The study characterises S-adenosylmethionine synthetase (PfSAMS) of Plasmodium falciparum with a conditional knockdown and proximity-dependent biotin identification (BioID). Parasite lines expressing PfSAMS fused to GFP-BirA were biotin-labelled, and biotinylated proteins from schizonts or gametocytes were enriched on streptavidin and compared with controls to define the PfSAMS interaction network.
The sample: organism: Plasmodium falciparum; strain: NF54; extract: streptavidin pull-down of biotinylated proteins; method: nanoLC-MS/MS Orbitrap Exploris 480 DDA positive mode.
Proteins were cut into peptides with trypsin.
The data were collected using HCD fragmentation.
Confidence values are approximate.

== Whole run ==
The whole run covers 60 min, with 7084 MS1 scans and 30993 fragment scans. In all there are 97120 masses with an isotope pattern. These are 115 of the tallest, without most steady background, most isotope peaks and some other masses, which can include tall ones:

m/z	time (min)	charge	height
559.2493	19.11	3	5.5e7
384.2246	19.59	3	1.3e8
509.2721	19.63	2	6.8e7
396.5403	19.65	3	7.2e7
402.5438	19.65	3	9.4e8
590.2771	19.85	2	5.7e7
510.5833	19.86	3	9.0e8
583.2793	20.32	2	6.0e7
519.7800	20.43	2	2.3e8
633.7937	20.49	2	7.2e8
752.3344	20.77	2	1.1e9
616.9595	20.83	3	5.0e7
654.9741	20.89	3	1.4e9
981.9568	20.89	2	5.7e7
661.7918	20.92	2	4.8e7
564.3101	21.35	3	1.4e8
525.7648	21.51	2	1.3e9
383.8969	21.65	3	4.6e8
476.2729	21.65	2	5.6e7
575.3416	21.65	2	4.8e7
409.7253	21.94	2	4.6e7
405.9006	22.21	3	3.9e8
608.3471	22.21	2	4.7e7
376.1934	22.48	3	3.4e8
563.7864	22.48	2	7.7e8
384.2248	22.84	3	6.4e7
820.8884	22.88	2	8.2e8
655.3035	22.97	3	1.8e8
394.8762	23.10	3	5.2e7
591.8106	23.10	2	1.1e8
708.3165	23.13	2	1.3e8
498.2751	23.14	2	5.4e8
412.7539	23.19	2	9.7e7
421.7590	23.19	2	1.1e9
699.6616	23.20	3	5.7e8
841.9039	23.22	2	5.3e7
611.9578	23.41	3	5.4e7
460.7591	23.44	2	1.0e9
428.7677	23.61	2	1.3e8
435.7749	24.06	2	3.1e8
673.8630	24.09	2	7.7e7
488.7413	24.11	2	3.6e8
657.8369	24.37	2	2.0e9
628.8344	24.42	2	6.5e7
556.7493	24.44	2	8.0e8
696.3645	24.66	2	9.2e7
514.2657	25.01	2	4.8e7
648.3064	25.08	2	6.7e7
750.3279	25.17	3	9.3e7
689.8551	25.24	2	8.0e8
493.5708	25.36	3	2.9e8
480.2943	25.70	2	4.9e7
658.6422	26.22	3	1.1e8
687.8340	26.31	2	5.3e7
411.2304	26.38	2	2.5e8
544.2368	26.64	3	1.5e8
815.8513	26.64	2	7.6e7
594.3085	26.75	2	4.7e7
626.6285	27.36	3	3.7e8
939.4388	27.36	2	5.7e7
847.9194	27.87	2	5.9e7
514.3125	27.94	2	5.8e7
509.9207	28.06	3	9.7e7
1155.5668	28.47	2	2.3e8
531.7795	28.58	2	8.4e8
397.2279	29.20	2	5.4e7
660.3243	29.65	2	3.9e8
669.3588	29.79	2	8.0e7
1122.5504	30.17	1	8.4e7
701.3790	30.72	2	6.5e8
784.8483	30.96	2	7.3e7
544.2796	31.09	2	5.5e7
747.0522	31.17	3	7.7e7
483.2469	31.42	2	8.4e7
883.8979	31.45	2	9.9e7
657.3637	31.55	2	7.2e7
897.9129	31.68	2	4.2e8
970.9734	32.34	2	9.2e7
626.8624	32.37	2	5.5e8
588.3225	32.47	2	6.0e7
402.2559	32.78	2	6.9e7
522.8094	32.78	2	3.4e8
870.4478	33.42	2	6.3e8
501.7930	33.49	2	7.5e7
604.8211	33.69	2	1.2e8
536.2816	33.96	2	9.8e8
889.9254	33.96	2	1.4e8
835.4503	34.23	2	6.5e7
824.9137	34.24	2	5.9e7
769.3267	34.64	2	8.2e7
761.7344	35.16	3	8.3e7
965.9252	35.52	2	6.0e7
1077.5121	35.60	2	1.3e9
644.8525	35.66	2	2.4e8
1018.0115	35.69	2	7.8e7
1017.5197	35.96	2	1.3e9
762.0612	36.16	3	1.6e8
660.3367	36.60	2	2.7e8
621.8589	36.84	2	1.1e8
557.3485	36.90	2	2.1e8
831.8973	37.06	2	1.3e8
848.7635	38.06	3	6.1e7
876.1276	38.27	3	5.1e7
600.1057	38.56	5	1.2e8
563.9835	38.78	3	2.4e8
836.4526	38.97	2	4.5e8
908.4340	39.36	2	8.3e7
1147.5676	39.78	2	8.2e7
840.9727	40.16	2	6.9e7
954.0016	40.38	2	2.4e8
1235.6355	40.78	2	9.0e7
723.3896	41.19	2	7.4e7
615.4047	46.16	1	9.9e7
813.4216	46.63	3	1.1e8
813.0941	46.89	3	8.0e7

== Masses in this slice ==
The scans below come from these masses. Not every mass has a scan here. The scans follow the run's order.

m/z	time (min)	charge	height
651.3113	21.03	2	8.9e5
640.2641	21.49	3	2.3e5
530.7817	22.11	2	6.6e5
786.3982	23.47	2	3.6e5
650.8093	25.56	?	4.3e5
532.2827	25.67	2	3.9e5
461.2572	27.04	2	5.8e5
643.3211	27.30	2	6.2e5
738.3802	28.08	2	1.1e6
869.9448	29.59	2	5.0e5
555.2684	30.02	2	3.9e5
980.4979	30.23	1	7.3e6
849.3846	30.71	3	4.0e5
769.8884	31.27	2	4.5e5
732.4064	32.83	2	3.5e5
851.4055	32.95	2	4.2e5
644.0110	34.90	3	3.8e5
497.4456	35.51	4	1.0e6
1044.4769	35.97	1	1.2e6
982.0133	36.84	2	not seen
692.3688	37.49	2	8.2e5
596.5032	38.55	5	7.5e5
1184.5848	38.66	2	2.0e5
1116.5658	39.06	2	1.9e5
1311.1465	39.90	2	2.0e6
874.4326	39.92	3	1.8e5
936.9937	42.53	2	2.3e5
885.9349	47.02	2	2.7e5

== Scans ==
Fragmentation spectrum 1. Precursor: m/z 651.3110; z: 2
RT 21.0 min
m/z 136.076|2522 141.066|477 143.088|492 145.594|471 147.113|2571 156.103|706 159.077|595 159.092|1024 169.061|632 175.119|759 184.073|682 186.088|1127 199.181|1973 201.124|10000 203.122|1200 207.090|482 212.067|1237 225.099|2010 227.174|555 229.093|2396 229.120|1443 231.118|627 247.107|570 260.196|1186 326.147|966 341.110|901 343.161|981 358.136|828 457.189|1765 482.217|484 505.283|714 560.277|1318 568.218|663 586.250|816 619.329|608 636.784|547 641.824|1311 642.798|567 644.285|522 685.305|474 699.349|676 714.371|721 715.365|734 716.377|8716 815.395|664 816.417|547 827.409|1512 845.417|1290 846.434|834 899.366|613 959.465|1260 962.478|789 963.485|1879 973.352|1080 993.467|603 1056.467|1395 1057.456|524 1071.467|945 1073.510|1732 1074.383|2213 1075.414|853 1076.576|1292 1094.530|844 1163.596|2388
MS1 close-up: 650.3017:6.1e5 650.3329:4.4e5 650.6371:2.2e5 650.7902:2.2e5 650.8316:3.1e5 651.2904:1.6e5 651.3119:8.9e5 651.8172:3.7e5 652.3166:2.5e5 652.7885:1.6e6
Shortlist: {"DINNEPNNMIK": "99%"}
Assigned peaks: 147.11 [y1]; 260.20 [y2]; 505.28 [y4]; 619.33 [y5]; 716.38 [y6]; 845.42 [y7]; 959.47 [y8]; 1073.51 [y9]; 229.12 [b2]; 343.16 [b3]; 586.25 [b5]; 699.35 [y6-NH3]; 827.41 [y7-H2O]; 1056.47 [y9-NH3]; 201.12 [a2]; 642.80 [p-NH3^2+]; 229.09 [internal NN]; 326.15 [internal PNN]; 358.14 [internal NNE]; 457.19 [internal PNNM]

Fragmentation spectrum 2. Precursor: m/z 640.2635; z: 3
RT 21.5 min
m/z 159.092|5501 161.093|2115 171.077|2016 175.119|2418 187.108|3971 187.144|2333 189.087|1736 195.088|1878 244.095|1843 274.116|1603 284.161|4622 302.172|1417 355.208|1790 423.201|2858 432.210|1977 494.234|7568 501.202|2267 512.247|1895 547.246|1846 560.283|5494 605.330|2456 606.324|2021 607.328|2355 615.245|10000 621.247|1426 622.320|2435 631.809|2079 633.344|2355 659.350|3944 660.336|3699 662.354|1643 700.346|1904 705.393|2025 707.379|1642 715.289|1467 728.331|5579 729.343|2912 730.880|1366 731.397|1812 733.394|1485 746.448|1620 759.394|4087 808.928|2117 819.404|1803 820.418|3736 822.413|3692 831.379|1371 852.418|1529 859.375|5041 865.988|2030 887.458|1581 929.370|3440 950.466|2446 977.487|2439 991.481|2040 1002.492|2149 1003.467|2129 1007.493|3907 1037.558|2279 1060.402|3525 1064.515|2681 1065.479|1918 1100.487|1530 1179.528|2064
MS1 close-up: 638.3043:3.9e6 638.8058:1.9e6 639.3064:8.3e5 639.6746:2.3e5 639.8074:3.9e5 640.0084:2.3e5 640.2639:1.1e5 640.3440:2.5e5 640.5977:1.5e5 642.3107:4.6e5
Shortlist: {"RDDNNLMMNEDTC[+57.0215]YK": "90%"}
Assigned peaks: 929.37 [y7]; 1060.40 [y8]; 501.20 [b4]; 615.25 [b5]; 728.33 [b6]; 859.38 [b7]; 831.38 [a7]

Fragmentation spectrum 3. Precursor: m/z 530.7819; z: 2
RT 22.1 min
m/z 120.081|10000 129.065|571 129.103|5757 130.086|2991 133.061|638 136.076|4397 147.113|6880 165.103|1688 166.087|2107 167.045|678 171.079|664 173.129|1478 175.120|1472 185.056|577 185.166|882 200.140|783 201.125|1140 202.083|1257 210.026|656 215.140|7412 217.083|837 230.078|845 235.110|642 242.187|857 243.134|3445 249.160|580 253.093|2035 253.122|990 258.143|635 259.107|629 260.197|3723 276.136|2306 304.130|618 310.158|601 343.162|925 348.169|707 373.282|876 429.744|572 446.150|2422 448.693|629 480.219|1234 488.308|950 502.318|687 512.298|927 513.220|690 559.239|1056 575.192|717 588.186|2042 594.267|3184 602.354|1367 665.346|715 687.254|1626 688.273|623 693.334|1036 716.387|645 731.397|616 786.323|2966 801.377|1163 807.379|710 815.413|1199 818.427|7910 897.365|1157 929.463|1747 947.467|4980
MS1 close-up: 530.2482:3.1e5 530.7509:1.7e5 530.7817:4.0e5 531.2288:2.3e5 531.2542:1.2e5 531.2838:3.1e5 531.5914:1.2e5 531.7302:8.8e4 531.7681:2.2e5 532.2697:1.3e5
Shortlist: {"IESENDILK": "99%"}
Assigned peaks: 147.11 [y1]; 260.20 [y2]; 373.28 [y3]; 488.31 [y4]; 602.35 [y5]; 731.40 [y6]; 818.43 [y7]; 947.47 [y8]; 243.13 [b2]; 688.27 [b6]; 129.10 [y1-H2O]; 130.09 [y1-NH3]; 242.19 [y2-H2O]; 929.46 [y8-H2O]; 215.14 [a2]; 343.16 [internal NDI]; 446.15 [internal SEND]

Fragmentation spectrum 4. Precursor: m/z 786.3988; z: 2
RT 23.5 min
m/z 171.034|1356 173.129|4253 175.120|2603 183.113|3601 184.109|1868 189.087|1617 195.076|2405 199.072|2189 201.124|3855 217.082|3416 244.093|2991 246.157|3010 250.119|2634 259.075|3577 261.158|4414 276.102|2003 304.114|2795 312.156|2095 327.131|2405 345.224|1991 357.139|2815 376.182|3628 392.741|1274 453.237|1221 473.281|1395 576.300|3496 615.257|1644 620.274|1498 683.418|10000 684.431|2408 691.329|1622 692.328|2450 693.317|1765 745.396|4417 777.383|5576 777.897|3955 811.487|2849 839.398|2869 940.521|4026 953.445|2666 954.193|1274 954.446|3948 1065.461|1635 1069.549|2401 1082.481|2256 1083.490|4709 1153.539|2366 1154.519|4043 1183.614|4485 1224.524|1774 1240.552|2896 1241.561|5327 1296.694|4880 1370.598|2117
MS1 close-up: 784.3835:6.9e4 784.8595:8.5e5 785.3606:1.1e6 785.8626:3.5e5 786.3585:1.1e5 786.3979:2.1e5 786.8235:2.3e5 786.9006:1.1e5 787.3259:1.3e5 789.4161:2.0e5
Shortlist: {"QM[+15.9949]LNEEQPLQVAR": "99%"}
Assigned peaks: 175.12 [y1]; 246.16 [y2]; 345.22 [y3]; 473.28 [y4]; 683.42 [y6]; 811.49 [y7]; 940.52 [y8]; 1069.55 [y9]; 1183.61 [y10]; 1296.69 [y11]; 276.10 [b2]; 259.08 [b2-NH3]; 615.26 [b5-NH3]; 1082.48 [b9-NH3]; 777.38 [p-H2O^2+]; 777.90 [p-NH3^2+]

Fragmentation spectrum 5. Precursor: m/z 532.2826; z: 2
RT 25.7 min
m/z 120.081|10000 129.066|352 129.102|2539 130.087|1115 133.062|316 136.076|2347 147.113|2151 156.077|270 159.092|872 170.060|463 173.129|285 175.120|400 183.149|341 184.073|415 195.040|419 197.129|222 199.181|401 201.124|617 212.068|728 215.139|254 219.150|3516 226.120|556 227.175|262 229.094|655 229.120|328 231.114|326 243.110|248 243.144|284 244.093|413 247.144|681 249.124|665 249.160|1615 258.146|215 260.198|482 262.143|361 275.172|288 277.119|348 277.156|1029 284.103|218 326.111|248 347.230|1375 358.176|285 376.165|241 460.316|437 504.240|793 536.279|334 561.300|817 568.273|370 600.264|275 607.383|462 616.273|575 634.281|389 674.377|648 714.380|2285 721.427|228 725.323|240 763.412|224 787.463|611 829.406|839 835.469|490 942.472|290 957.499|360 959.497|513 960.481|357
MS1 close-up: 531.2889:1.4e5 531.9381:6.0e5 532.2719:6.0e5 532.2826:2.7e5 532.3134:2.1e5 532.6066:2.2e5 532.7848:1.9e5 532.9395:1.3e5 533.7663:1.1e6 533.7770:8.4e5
Shortlist: {"NNNNFISLK": "99%"}
Assigned peaks: 147.11 [y1]; 260.20 [y2]; 347.23 [y3]; 460.32 [y4]; 607.38 [y5]; 721.43 [y6]; 835.47 [y7]; 229.09 [b2]; 129.10 [y1-H2O]; 130.09 [y1-NH3]; 212.07 [b2-NH3]; 326.11 [b3-NH3]; 376.17 [internal NNF]; 120.08 [imm. F]

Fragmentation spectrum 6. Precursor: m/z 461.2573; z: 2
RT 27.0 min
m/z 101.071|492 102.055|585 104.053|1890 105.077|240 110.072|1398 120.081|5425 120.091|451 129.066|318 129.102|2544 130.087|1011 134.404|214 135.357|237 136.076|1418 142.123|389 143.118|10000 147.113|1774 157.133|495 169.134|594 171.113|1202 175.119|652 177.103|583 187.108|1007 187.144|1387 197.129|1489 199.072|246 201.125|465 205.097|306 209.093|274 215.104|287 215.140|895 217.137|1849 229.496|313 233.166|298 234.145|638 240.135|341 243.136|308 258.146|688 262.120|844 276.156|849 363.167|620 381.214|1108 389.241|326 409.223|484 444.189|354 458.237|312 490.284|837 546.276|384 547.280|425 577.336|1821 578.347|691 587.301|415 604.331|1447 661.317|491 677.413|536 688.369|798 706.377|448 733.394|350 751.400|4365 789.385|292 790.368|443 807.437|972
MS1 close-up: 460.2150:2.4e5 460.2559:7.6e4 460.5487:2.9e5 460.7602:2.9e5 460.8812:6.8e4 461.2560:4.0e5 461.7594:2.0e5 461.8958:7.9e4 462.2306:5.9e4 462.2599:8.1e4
Shortlist: {"GIFNTIEK": "99%"}
Assigned peaks: 147.11 [y1]; 276.16 [y2]; 389.24 [y3]; 490.28 [y4]; 604.33 [y5]; 751.40 [y6]; 171.11 [b2]; 129.10 [y1-H2O]; 130.09 [y1-NH3]; 258.15 [y2-H2O]; 587.30 [y5-NH3]; 733.39 [y6-H2O]; 143.12 [a2]; 187.14 [internal TI-CO]; 197.13 [internal TI-H2O]; 215.14 [internal TI]; 243.14 [internal IE]; 262.12 [internal FN]; 363.17 [internal FNT]; 102.06 [imm. E]; 120.08 [imm. F]

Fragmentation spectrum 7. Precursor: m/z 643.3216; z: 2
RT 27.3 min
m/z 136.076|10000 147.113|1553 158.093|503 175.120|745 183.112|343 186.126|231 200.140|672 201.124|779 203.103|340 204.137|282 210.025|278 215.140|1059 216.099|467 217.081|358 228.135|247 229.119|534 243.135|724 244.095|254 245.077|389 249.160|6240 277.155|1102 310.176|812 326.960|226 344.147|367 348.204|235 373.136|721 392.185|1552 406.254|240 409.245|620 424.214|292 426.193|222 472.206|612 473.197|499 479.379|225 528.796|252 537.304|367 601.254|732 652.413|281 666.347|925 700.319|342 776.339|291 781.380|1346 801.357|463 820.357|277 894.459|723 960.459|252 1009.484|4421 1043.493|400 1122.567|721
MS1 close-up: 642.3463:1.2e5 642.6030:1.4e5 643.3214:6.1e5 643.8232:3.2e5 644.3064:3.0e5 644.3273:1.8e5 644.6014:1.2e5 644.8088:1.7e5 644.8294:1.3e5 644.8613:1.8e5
Shortlist: {"YLDIDEQVYK": "99%"}
Assigned peaks: 147.11 [y1]; 310.18 [y2]; 409.25 [y3]; 537.30 [y4]; 666.35 [y5]; 781.38 [y6]; 894.46 [y7]; 1009.48 [y8]; 1122.57 [y9]; 277.16 [b2]; 392.19 [b3]; 249.16 [a2]; 200.14 [internal QV-CO]; 201.12 [internal LD-CO]; 217.08 [internal DE-CO]; 228.14 [internal QV]; 229.12 [internal LD]; 245.08 [internal DE]; 344.15 [internal DID]; 373.14 [internal DEQ]; 472.21 [internal DEQV]; 136.08 [imm. Y]

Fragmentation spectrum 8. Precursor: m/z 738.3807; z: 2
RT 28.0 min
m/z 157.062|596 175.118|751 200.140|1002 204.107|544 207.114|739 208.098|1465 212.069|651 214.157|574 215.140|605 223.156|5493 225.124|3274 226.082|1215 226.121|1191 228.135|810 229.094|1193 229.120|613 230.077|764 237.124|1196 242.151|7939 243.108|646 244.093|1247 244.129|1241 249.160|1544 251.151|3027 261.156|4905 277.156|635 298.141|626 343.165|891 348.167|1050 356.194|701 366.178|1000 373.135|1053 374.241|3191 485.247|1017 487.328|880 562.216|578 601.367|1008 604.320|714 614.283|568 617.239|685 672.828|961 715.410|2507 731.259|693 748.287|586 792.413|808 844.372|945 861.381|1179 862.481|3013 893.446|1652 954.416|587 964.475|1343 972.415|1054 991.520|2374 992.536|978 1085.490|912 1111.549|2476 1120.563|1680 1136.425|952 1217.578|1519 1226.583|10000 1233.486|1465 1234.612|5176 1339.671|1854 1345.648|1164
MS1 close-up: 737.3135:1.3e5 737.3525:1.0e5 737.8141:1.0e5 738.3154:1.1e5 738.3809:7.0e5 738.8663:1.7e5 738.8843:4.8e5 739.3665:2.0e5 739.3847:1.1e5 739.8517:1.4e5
Shortlist: {"LQNEEFNNILNK": "99%"}
Assigned peaks: 261.16 [y2]; 374.24 [y3]; 487.33 [y4]; 601.37 [y5]; 715.41 [y6]; 862.48 [y7]; 991.52 [y8]; 1120.56 [y9]; 1234.61 [y10]; 242.15 [b2]; 356.19 [b3]; 614.28 [b5]; 244.13 [y2-NH3]; 1217.58 [y10-NH3]; 1345.65 [y11-NH3]; 672.83 [y11-H2O^2+]; 225.12 [b2-NH3]; 972.42 [b8-NH3]; 1085.49 [b9-NH3]; 214.16 [a2]; 200.14 [internal NI-CO]; 226.08 [internal NE-H2O]; 228.14 [internal NI]; 229.09 [internal NN]; 243.11 [internal QN]; 244.09 [internal NE]; 373.14 [internal NEE]

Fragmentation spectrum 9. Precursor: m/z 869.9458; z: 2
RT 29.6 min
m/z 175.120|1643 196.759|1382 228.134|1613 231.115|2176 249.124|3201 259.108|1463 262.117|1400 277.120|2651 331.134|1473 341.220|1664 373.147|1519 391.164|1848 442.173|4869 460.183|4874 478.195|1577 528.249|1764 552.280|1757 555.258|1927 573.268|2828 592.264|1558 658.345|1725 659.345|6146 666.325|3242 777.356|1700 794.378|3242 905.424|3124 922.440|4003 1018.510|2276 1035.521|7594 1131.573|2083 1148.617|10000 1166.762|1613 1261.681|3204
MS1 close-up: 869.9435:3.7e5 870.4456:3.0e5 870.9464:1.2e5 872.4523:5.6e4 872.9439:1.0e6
Shortlist: {"EFNSILLQQNNQYK": "99%"}
Assigned peaks: 552.28 [y4]; 666.33 [y5]; 794.38 [y6]; 922.44 [y7]; 1035.52 [y8]; 1148.62 [y9]; 1261.68 [y10]; 277.12 [b2]; 391.16 [b3]; 478.20 [b4]; 777.36 [y6-NH3]; 905.42 [y7-NH3]; 1018.51 [y8-NH3]; 1131.57 [y9-NH3]; 259.11 [b2-H2O]; 373.15 [b3-H2O]; 460.18 [b4-H2O]; 573.27 [b5-H2O]; 249.12 [a2]; 262.12 [internal FN]

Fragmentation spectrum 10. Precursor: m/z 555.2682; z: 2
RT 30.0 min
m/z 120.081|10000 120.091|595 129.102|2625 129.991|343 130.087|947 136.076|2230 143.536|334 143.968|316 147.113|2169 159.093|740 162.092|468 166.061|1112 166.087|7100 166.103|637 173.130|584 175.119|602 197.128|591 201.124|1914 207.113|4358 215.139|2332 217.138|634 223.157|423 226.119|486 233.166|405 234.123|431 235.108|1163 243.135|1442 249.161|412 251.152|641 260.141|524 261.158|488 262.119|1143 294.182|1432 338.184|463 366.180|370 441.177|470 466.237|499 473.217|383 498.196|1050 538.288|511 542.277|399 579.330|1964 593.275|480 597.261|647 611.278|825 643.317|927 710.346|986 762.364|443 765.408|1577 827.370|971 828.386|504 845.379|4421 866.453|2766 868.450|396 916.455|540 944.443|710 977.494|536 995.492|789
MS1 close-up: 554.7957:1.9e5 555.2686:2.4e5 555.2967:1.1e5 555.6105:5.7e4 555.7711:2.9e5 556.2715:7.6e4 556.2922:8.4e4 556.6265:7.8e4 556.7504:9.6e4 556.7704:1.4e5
Shortlist: {"SFIGHTSDVF": "98%"}
Assigned peaks: 166.09 [y1]; 235.11 [b2]; 542.28 [b5]; 643.32 [b6]; 845.38 [b8]; 944.44 [b9]; 827.37 [b8-H2O]; 207.11 [a2]; 916.46 [a9]; 233.17 [internal FI-CO]; 261.16 [internal FI]; 120.08 [imm. F]

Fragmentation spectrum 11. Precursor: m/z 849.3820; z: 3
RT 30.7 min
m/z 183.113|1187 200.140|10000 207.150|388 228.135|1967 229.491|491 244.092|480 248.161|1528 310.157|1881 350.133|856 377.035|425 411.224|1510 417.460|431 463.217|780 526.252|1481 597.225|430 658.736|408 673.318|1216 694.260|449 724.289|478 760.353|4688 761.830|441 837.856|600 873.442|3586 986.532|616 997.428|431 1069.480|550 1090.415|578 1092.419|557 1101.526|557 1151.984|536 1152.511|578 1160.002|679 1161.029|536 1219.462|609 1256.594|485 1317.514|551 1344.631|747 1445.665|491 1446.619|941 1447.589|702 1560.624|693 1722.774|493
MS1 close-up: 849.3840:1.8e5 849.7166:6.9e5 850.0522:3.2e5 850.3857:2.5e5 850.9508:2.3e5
Shortlist: {"NINEDTHNYTDENLISFDYTK": "99%"}
Assigned peaks: 248.16 [y2]; 411.22 [y3]; 526.25 [y4]; 673.32 [y5]; 760.35 [y6]; 873.44 [y7]; 986.53 [y8]; 1344.63 [y11]; 1445.67 [y12]; 1722.77 [y14]; 1160.00 [y19^2+]; 228.14 [b2]; 1560.62 [b13]; 200.14 [a2]; 244.09 [internal NE]; 350.13 [internal SFD]; 463.22 [internal ISFD]

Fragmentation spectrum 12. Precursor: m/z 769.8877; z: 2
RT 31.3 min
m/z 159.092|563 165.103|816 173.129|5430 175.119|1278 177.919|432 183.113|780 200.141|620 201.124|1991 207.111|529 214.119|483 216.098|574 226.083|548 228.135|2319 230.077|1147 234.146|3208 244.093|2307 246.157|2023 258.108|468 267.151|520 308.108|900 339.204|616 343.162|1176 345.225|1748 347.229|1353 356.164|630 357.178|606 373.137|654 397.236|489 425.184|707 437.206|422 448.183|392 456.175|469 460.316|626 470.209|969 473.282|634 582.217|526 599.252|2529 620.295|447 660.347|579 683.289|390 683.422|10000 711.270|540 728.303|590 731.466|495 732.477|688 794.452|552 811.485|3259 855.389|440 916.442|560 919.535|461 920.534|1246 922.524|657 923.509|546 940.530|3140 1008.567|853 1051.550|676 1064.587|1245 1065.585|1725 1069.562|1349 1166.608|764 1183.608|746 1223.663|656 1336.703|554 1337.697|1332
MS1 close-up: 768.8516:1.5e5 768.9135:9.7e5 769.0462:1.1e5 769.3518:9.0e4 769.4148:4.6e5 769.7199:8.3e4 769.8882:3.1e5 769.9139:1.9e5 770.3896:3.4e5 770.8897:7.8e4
Against scan 4, this peptide measures about 33.02 Da lighter. The peaks in common include that scan's y2, y3, y4, y6, y7, y8, y9 and y10.
Shortlist: {"[-17.0265]-QMLNEEQPLQVAR": "99%"}
Assigned peaks: 175.12 [y1]; 246.16 [y2]; 345.23 [y3]; 473.28 [y4]; 683.42 [y6]; 811.49 [y7]; 940.53 [y8]; 1069.56 [y9]; 1183.61 [y10]; 356.16 [b3]; 470.21 [b4]; 599.25 [b5]; 728.30 [b6]; 794.45 [y7-NH3]; 922.52 [y8-H2O]; 923.51 [y8-NH3]; 1051.55 [y9-H2O]; 582.22 [b5-NH3]; 711.27 [b6-NH3]; 200.14 [internal LN-CO]; 216.10 [internal NE-CO]; 226.08 [internal NE-H2O]; 228.14 [internal LN]; 244.09 [internal NE]; 258.11 [internal EQ]; 339.20 [internal QPL]; 357.18 [internal LNE]; 373.14 [internal NEE]

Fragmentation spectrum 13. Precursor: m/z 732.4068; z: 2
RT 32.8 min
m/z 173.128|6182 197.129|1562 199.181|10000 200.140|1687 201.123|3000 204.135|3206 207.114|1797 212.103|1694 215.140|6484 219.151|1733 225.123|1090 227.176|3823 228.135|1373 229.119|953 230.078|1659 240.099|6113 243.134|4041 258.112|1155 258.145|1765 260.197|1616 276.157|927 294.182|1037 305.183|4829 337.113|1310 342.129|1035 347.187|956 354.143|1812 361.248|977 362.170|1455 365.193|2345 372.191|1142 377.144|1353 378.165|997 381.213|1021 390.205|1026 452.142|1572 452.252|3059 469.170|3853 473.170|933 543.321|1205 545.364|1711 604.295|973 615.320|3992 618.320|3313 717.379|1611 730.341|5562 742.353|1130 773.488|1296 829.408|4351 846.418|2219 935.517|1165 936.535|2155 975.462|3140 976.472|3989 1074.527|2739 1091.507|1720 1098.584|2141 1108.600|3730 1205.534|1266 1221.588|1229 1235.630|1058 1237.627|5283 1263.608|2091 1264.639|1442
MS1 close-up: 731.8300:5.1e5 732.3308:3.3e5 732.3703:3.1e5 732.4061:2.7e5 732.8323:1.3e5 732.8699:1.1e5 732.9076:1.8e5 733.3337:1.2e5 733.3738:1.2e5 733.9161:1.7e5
Shortlist: {"IIEGDYEVALTIK": "99%"}
Assigned peaks: 260.20 [y2]; 361.25 [y3]; 545.36 [y5]; 773.49 [y7]; 936.54 [y8]; 1108.60 [y10]; 1237.63 [y11]; 227.18 [b2]; 199.18 [a2]

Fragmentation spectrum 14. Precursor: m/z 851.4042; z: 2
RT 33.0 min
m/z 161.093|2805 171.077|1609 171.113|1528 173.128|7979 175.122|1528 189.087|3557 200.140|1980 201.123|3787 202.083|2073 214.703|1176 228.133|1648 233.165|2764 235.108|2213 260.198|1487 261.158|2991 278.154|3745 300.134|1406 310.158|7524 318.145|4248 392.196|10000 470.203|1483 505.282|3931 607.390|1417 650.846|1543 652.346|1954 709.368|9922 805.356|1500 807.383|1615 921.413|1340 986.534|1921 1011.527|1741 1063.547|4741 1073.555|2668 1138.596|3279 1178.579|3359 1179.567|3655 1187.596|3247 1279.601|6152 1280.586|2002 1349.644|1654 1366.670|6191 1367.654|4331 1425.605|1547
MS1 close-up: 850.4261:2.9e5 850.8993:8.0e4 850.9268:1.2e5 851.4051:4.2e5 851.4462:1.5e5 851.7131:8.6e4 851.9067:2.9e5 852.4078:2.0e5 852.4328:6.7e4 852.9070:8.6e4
Shortlist: {"TSFSTDK[+226.0776]GFINMK": "90%"}
Assigned peaks: 278.15 [y2]; 392.20 [y3]; 505.28 [y4]; 652.35 [y5]; 709.37 [y6]; 1063.55 [y7]; 1178.58 [y8]; 1279.60 [y9]; 1366.67 [y10]; 189.09 [b2]; 1349.64 [y10-NH3]; 171.08 [b2-H2O]; 318.15 [b3-H2O]; 161.09 [a2]; 200.14 [internal IN-CO]; 228.13 [internal IN]; 235.11 [internal SF]

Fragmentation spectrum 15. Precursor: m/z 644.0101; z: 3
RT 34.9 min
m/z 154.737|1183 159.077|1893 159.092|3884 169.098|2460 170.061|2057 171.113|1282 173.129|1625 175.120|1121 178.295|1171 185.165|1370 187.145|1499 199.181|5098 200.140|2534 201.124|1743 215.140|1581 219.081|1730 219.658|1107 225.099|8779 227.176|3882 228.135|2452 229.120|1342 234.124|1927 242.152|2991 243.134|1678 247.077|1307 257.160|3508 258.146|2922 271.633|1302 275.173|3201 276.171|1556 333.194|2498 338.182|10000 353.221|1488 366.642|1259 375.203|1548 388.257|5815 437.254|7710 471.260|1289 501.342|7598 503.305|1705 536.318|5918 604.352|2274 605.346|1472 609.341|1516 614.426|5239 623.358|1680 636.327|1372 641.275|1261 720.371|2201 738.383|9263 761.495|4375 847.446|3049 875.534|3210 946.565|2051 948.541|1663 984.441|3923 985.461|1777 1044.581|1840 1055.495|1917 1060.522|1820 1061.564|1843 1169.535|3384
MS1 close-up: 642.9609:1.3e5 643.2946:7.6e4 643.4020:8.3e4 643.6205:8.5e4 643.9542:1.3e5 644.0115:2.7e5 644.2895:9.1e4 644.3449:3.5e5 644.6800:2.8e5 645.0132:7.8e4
Shortlist: {"SHIVVSDMDANFIILQK": "99%"}
Assigned peaks: 275.17 [y2]; 388.26 [y3]; 501.34 [y4]; 614.43 [y5]; 761.50 [y6]; 875.53 [y7]; 946.57 [y8]; 225.10 [b2]; 338.18 [b3]; 437.25 [b4]; 536.32 [b5]; 623.36 [b6]; 738.38 [b7]; 984.44 [b9]; 1055.50 [b10]; 1169.54 [b11]; 257.16 [y2-H2O]; 258.15 [y2-NH3]; 1044.58 [y9-NH3]; 605.35 [b6-H2O]; 720.37 [b7-H2O]; 199.18 [internal II-CO]; 219.08 [internal DM-CO]; 227.18 [internal II]; 242.15 [internal LQ]; 247.08 [internal DM]; 375.20 [internal NFI]

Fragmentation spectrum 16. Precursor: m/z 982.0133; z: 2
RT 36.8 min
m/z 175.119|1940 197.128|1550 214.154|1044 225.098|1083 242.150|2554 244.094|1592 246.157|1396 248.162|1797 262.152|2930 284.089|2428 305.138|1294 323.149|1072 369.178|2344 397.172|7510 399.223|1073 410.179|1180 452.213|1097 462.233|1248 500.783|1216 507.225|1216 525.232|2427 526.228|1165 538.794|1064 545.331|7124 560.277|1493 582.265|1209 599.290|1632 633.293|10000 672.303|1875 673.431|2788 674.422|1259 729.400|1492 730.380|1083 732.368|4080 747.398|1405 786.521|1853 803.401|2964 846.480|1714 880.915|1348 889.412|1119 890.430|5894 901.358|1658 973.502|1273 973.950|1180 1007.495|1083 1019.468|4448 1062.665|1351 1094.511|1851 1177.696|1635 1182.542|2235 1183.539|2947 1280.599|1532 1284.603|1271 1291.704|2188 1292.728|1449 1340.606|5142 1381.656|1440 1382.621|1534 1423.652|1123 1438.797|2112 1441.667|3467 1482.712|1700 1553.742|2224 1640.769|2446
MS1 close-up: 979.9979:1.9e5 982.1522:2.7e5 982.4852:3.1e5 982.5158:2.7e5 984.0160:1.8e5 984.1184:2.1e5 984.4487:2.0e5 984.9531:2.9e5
Shortlist: {"EN[-17.0265]GLQFNDYLLKPSITK": "55%", "ENGLQ[-17.0265]FNDYLLKPSITK": "5%"}
The peaks do not settle the modification site.
Assigned peaks, assuming the first: 248.16 [y2]; 545.33 [y5]; 673.43 [y6]; 786.52 [y7]; 1062.67 [y9]; 1177.70 [y10]; 1291.70 [y11]; 1438.80 [y12]; 284.09 [b3]; 397.17 [b4]; 525.23 [b5]; 672.30 [b6]; 901.36 [b8]; 507.23 [b5-H2O]; 369.18 [a4]; 973.50 [p-NH3^2+]; 399.22 [internal PSIT]

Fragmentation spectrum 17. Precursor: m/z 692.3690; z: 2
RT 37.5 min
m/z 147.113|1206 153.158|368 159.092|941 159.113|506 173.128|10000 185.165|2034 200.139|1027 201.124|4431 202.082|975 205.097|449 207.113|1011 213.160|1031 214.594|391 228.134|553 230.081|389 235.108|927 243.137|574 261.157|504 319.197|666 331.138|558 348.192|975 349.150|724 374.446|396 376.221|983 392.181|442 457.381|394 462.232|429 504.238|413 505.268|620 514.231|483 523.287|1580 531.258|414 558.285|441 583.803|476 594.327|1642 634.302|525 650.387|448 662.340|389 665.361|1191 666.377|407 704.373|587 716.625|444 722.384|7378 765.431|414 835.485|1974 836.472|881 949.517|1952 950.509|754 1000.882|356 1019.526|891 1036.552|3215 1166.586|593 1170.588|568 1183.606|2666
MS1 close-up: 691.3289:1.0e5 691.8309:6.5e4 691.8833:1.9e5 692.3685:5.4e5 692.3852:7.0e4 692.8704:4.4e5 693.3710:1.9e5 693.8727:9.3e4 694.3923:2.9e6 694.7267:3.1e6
Shortlist: {"SIFSNLGAAFGTAK": "99%"}
Assigned peaks: 147.11 [y1]; 319.20 [y3]; 376.22 [y4]; 523.29 [y5]; 594.33 [y6]; 665.36 [y7]; 722.38 [y8]; 949.52 [y10]; 1036.55 [y11]; 1183.61 [y12]; 201.12 [b2]; 348.19 [b3]; 662.34 [b6]; 1166.59 [b12]; 200.14 [y2-H2O]; 505.27 [y5-H2O]; 704.37 [y8-H2O]; 1019.53 [y11-NH3]; 583.80 [y12-NH3^2+]; 531.26 [b5-H2O]; 173.13 [a2]; 202.08 [internal SN]; 205.10 [internal FG]; 207.11 [internal FS-CO]; 228.13 [internal NL]; 235.11 [internal FS]; 331.14 [internal FSN-H2O]; 349.15 [internal FSN]; 462.23 [internal IFSN]

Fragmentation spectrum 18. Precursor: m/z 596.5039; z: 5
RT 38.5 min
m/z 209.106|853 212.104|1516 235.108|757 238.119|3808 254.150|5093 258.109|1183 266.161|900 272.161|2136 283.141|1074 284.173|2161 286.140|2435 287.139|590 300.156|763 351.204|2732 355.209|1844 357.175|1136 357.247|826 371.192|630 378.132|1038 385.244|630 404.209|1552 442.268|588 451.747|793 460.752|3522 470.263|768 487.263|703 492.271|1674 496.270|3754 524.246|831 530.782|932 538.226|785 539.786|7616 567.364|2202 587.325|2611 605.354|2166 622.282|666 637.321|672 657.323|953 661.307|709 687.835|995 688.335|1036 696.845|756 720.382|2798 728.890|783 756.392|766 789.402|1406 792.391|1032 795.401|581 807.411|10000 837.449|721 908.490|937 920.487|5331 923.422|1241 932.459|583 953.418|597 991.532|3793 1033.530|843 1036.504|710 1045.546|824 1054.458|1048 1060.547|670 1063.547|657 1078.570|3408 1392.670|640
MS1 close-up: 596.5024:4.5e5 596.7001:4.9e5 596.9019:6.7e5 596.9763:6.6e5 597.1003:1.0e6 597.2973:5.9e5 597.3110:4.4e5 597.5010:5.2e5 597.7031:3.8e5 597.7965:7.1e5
Shortlist: not identified

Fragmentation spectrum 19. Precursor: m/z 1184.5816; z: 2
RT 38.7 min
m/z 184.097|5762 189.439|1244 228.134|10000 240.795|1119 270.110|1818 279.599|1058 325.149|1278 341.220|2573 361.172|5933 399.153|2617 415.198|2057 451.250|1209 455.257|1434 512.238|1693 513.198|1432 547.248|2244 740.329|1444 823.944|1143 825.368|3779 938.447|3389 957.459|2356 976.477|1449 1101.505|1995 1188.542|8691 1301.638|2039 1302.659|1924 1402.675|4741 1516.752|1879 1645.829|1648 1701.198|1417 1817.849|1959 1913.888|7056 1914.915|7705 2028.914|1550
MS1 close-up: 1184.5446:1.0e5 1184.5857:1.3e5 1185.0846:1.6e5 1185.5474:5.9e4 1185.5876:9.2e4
Shortlist: {"INLNPGDEITISYLGDDDLYK": "90%"}
Assigned peaks: 825.37 [y7]; 938.45 [y8]; 1101.51 [y9]; 1188.54 [y10]; 1301.64 [y11]; 1402.68 [y12]; 1913.89 [y17]; 957.46 [y17^2+]; 228.13 [b2]; 341.22 [b3]; 455.26 [b4]; 270.11 [internal PGD]; 399.15 [internal PGDE]; 512.24 [internal PGDEI]

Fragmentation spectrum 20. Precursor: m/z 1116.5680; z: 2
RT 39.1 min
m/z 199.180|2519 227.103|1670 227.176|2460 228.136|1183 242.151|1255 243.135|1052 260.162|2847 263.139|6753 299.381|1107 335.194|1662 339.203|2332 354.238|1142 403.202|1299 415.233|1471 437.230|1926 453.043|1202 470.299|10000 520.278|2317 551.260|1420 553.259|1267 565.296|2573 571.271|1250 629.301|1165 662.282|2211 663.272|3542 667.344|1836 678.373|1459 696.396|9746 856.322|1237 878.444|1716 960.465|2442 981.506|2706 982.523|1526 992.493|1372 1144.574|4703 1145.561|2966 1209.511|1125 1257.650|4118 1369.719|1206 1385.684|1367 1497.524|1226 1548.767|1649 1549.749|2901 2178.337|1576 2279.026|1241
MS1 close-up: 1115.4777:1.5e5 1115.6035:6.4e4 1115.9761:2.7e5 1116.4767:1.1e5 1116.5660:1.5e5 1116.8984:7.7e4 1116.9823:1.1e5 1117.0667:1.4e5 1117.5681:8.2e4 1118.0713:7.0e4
Shortlist: {"ILSPDGTYQLYSNIFNATSK": "90%"}
Assigned peaks: 335.19 [y3]; 520.28 [y5]; 667.34 [y6]; 981.51 [y9]; 1144.57 [y10]; 1257.65 [y11]; 1385.68 [y12]; 1548.77 [y13]; 227.18 [b2]; 565.30 [b6-H2O]; 199.18 [a2]; 662.28 [internal PDGTYQ]

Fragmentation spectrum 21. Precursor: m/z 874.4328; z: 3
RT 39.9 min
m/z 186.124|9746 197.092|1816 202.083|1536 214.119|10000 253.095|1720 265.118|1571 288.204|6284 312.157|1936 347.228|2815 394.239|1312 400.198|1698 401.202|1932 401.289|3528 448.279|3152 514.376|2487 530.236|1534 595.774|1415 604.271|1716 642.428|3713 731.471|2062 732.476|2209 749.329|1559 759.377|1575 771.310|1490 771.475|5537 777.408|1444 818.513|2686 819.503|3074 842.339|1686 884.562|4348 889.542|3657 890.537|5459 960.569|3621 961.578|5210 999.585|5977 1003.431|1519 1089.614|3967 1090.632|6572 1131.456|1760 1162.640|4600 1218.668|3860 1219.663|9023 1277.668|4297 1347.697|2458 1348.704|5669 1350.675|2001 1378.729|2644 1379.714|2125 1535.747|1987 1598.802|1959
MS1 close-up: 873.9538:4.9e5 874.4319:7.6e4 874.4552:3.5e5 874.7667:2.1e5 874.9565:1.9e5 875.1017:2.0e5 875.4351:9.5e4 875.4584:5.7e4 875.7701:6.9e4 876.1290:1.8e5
Shortlist: {"NVNSYGTVSTGYTDYDLEQIILR": "99%"}
Assigned peaks: 288.20 [y2]; 401.29 [y3]; 514.38 [y4]; 642.43 [y5]; 771.48 [y6]; 884.56 [y7]; 999.59 [y8]; 1162.64 [y9]; 1277.67 [y10]; 1378.73 [y11]; 1598.80 [y13]; 214.12 [b2]; 197.09 [b2-NH3]; 186.12 [a2]; 202.08 [internal NS]; 265.12 [internal YT]

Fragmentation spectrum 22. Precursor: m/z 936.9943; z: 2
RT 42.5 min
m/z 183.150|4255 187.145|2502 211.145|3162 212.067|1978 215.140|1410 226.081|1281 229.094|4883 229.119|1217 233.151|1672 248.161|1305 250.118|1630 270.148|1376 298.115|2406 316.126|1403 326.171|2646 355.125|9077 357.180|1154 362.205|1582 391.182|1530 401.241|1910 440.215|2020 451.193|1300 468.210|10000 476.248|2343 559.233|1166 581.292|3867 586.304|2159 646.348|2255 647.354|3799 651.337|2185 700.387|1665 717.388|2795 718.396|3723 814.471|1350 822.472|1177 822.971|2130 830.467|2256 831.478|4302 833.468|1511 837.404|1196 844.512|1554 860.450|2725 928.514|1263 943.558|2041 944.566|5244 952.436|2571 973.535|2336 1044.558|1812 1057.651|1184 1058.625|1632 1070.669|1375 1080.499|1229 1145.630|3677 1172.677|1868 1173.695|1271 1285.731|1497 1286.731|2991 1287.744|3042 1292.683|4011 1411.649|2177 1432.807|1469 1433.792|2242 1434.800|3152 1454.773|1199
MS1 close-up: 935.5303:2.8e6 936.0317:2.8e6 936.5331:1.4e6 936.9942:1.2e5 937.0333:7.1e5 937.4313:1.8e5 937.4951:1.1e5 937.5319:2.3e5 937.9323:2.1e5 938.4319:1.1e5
Shortlist: {"[-17.0265]-QNELLFTAINVNDAVTK": "99%"}
Assigned peaks: 248.16 [y2]; 860.45 [y8]; 973.54 [y9]; 1044.56 [y10]; 1145.63 [y11]; 1292.68 [y12]; 226.08 [b2]; 355.13 [b3]; 468.21 [b4]; 581.29 [b5]; 401.24 [y4-NH3]; 440.22 [a4]; 357.18 [internal NEL]
Probably co-isolated: IDPLFNNIIIAGINSQK (2+, m/z 935.53): 229.12 [b2]; 326.17 [b3]; 362.21 [y3]; 476.25 [y4]; 646.35 [y6]; 717.39 [y7]; 943.56 [y9]

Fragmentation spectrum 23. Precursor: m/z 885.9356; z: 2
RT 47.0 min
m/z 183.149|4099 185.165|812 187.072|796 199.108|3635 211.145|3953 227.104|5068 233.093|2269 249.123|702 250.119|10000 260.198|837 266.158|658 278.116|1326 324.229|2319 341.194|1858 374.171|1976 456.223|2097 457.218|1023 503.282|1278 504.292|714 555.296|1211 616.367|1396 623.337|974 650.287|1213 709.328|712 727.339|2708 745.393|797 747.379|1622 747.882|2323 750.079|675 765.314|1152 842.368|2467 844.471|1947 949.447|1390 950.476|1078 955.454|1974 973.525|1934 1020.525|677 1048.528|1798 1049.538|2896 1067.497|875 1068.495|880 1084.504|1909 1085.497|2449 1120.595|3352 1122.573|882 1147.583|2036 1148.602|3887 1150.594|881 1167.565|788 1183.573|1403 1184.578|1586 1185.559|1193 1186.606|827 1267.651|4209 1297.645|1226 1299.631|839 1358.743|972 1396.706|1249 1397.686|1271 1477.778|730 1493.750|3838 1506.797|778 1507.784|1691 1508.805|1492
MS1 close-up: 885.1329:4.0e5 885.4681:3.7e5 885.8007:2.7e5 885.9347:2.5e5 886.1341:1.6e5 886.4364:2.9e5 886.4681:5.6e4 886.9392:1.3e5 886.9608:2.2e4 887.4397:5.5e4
Shortlist: {"NYPEFFEDILNEIK": "99%"}
Assigned peaks: 260.20 [y2]; 503.28 [y4]; 616.37 [y5]; 844.47 [y7]; 973.53 [y8]; 1120.60 [y9]; 1267.65 [y10]; 1396.71 [y11]; 1493.75 [y12]; 747.38 [y12^2+]; 278.12 [b2]; 250.12 [a2]; 374.17 [internal PEF]; 650.29 [internal PEFFE]; 765.31 [internal PEFFED]; 747.88 [y12^2+ isotope]

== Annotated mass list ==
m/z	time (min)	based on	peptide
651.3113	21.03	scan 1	DINNEPNNMIK
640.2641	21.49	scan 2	RDDNNLMMNEDTC[+57.0215]YK
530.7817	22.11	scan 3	IESENDILK
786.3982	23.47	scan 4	QM[+15.9949]LNEEQPLQVAR
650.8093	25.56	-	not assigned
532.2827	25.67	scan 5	NNNNFISLK
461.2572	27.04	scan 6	GIFNTIEK
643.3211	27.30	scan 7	YLDIDEQVYK
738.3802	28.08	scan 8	LQNEEFNNILNK
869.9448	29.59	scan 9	EFNSILLQQNNQYK
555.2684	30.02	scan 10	SFIGHTSDVF
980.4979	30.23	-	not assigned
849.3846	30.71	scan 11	NINEDTHNYTDENLISFDYTK
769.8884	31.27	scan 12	[-17.0265]-QMLNEEQPLQVAR
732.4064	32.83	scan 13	IIEGDYEVALTIK
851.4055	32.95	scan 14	TSFSTDK[+226.0776]GFINMK
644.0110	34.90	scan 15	SHIVVSDMDANFIILQK
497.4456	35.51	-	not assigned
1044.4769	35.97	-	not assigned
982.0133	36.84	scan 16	EN[-17.0265]GLQFNDYLLKPSITK (uncertain)
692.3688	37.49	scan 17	SIFSNLGAAFGTAK
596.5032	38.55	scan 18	not assigned
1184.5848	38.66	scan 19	INLNPGDEITISYLGDDDLYK
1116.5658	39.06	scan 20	ILSPDGTYQLYSNIFNATSK
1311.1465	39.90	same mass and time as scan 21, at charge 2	NVNSYGTVSTGYTDYDLEQIILR
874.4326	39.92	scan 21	NVNSYGTVSTGYTDYDLEQIILR
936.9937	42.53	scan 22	[-17.0265]-QNELLFTAINVNDAVTK
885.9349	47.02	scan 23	NYPEFFEDILNEIK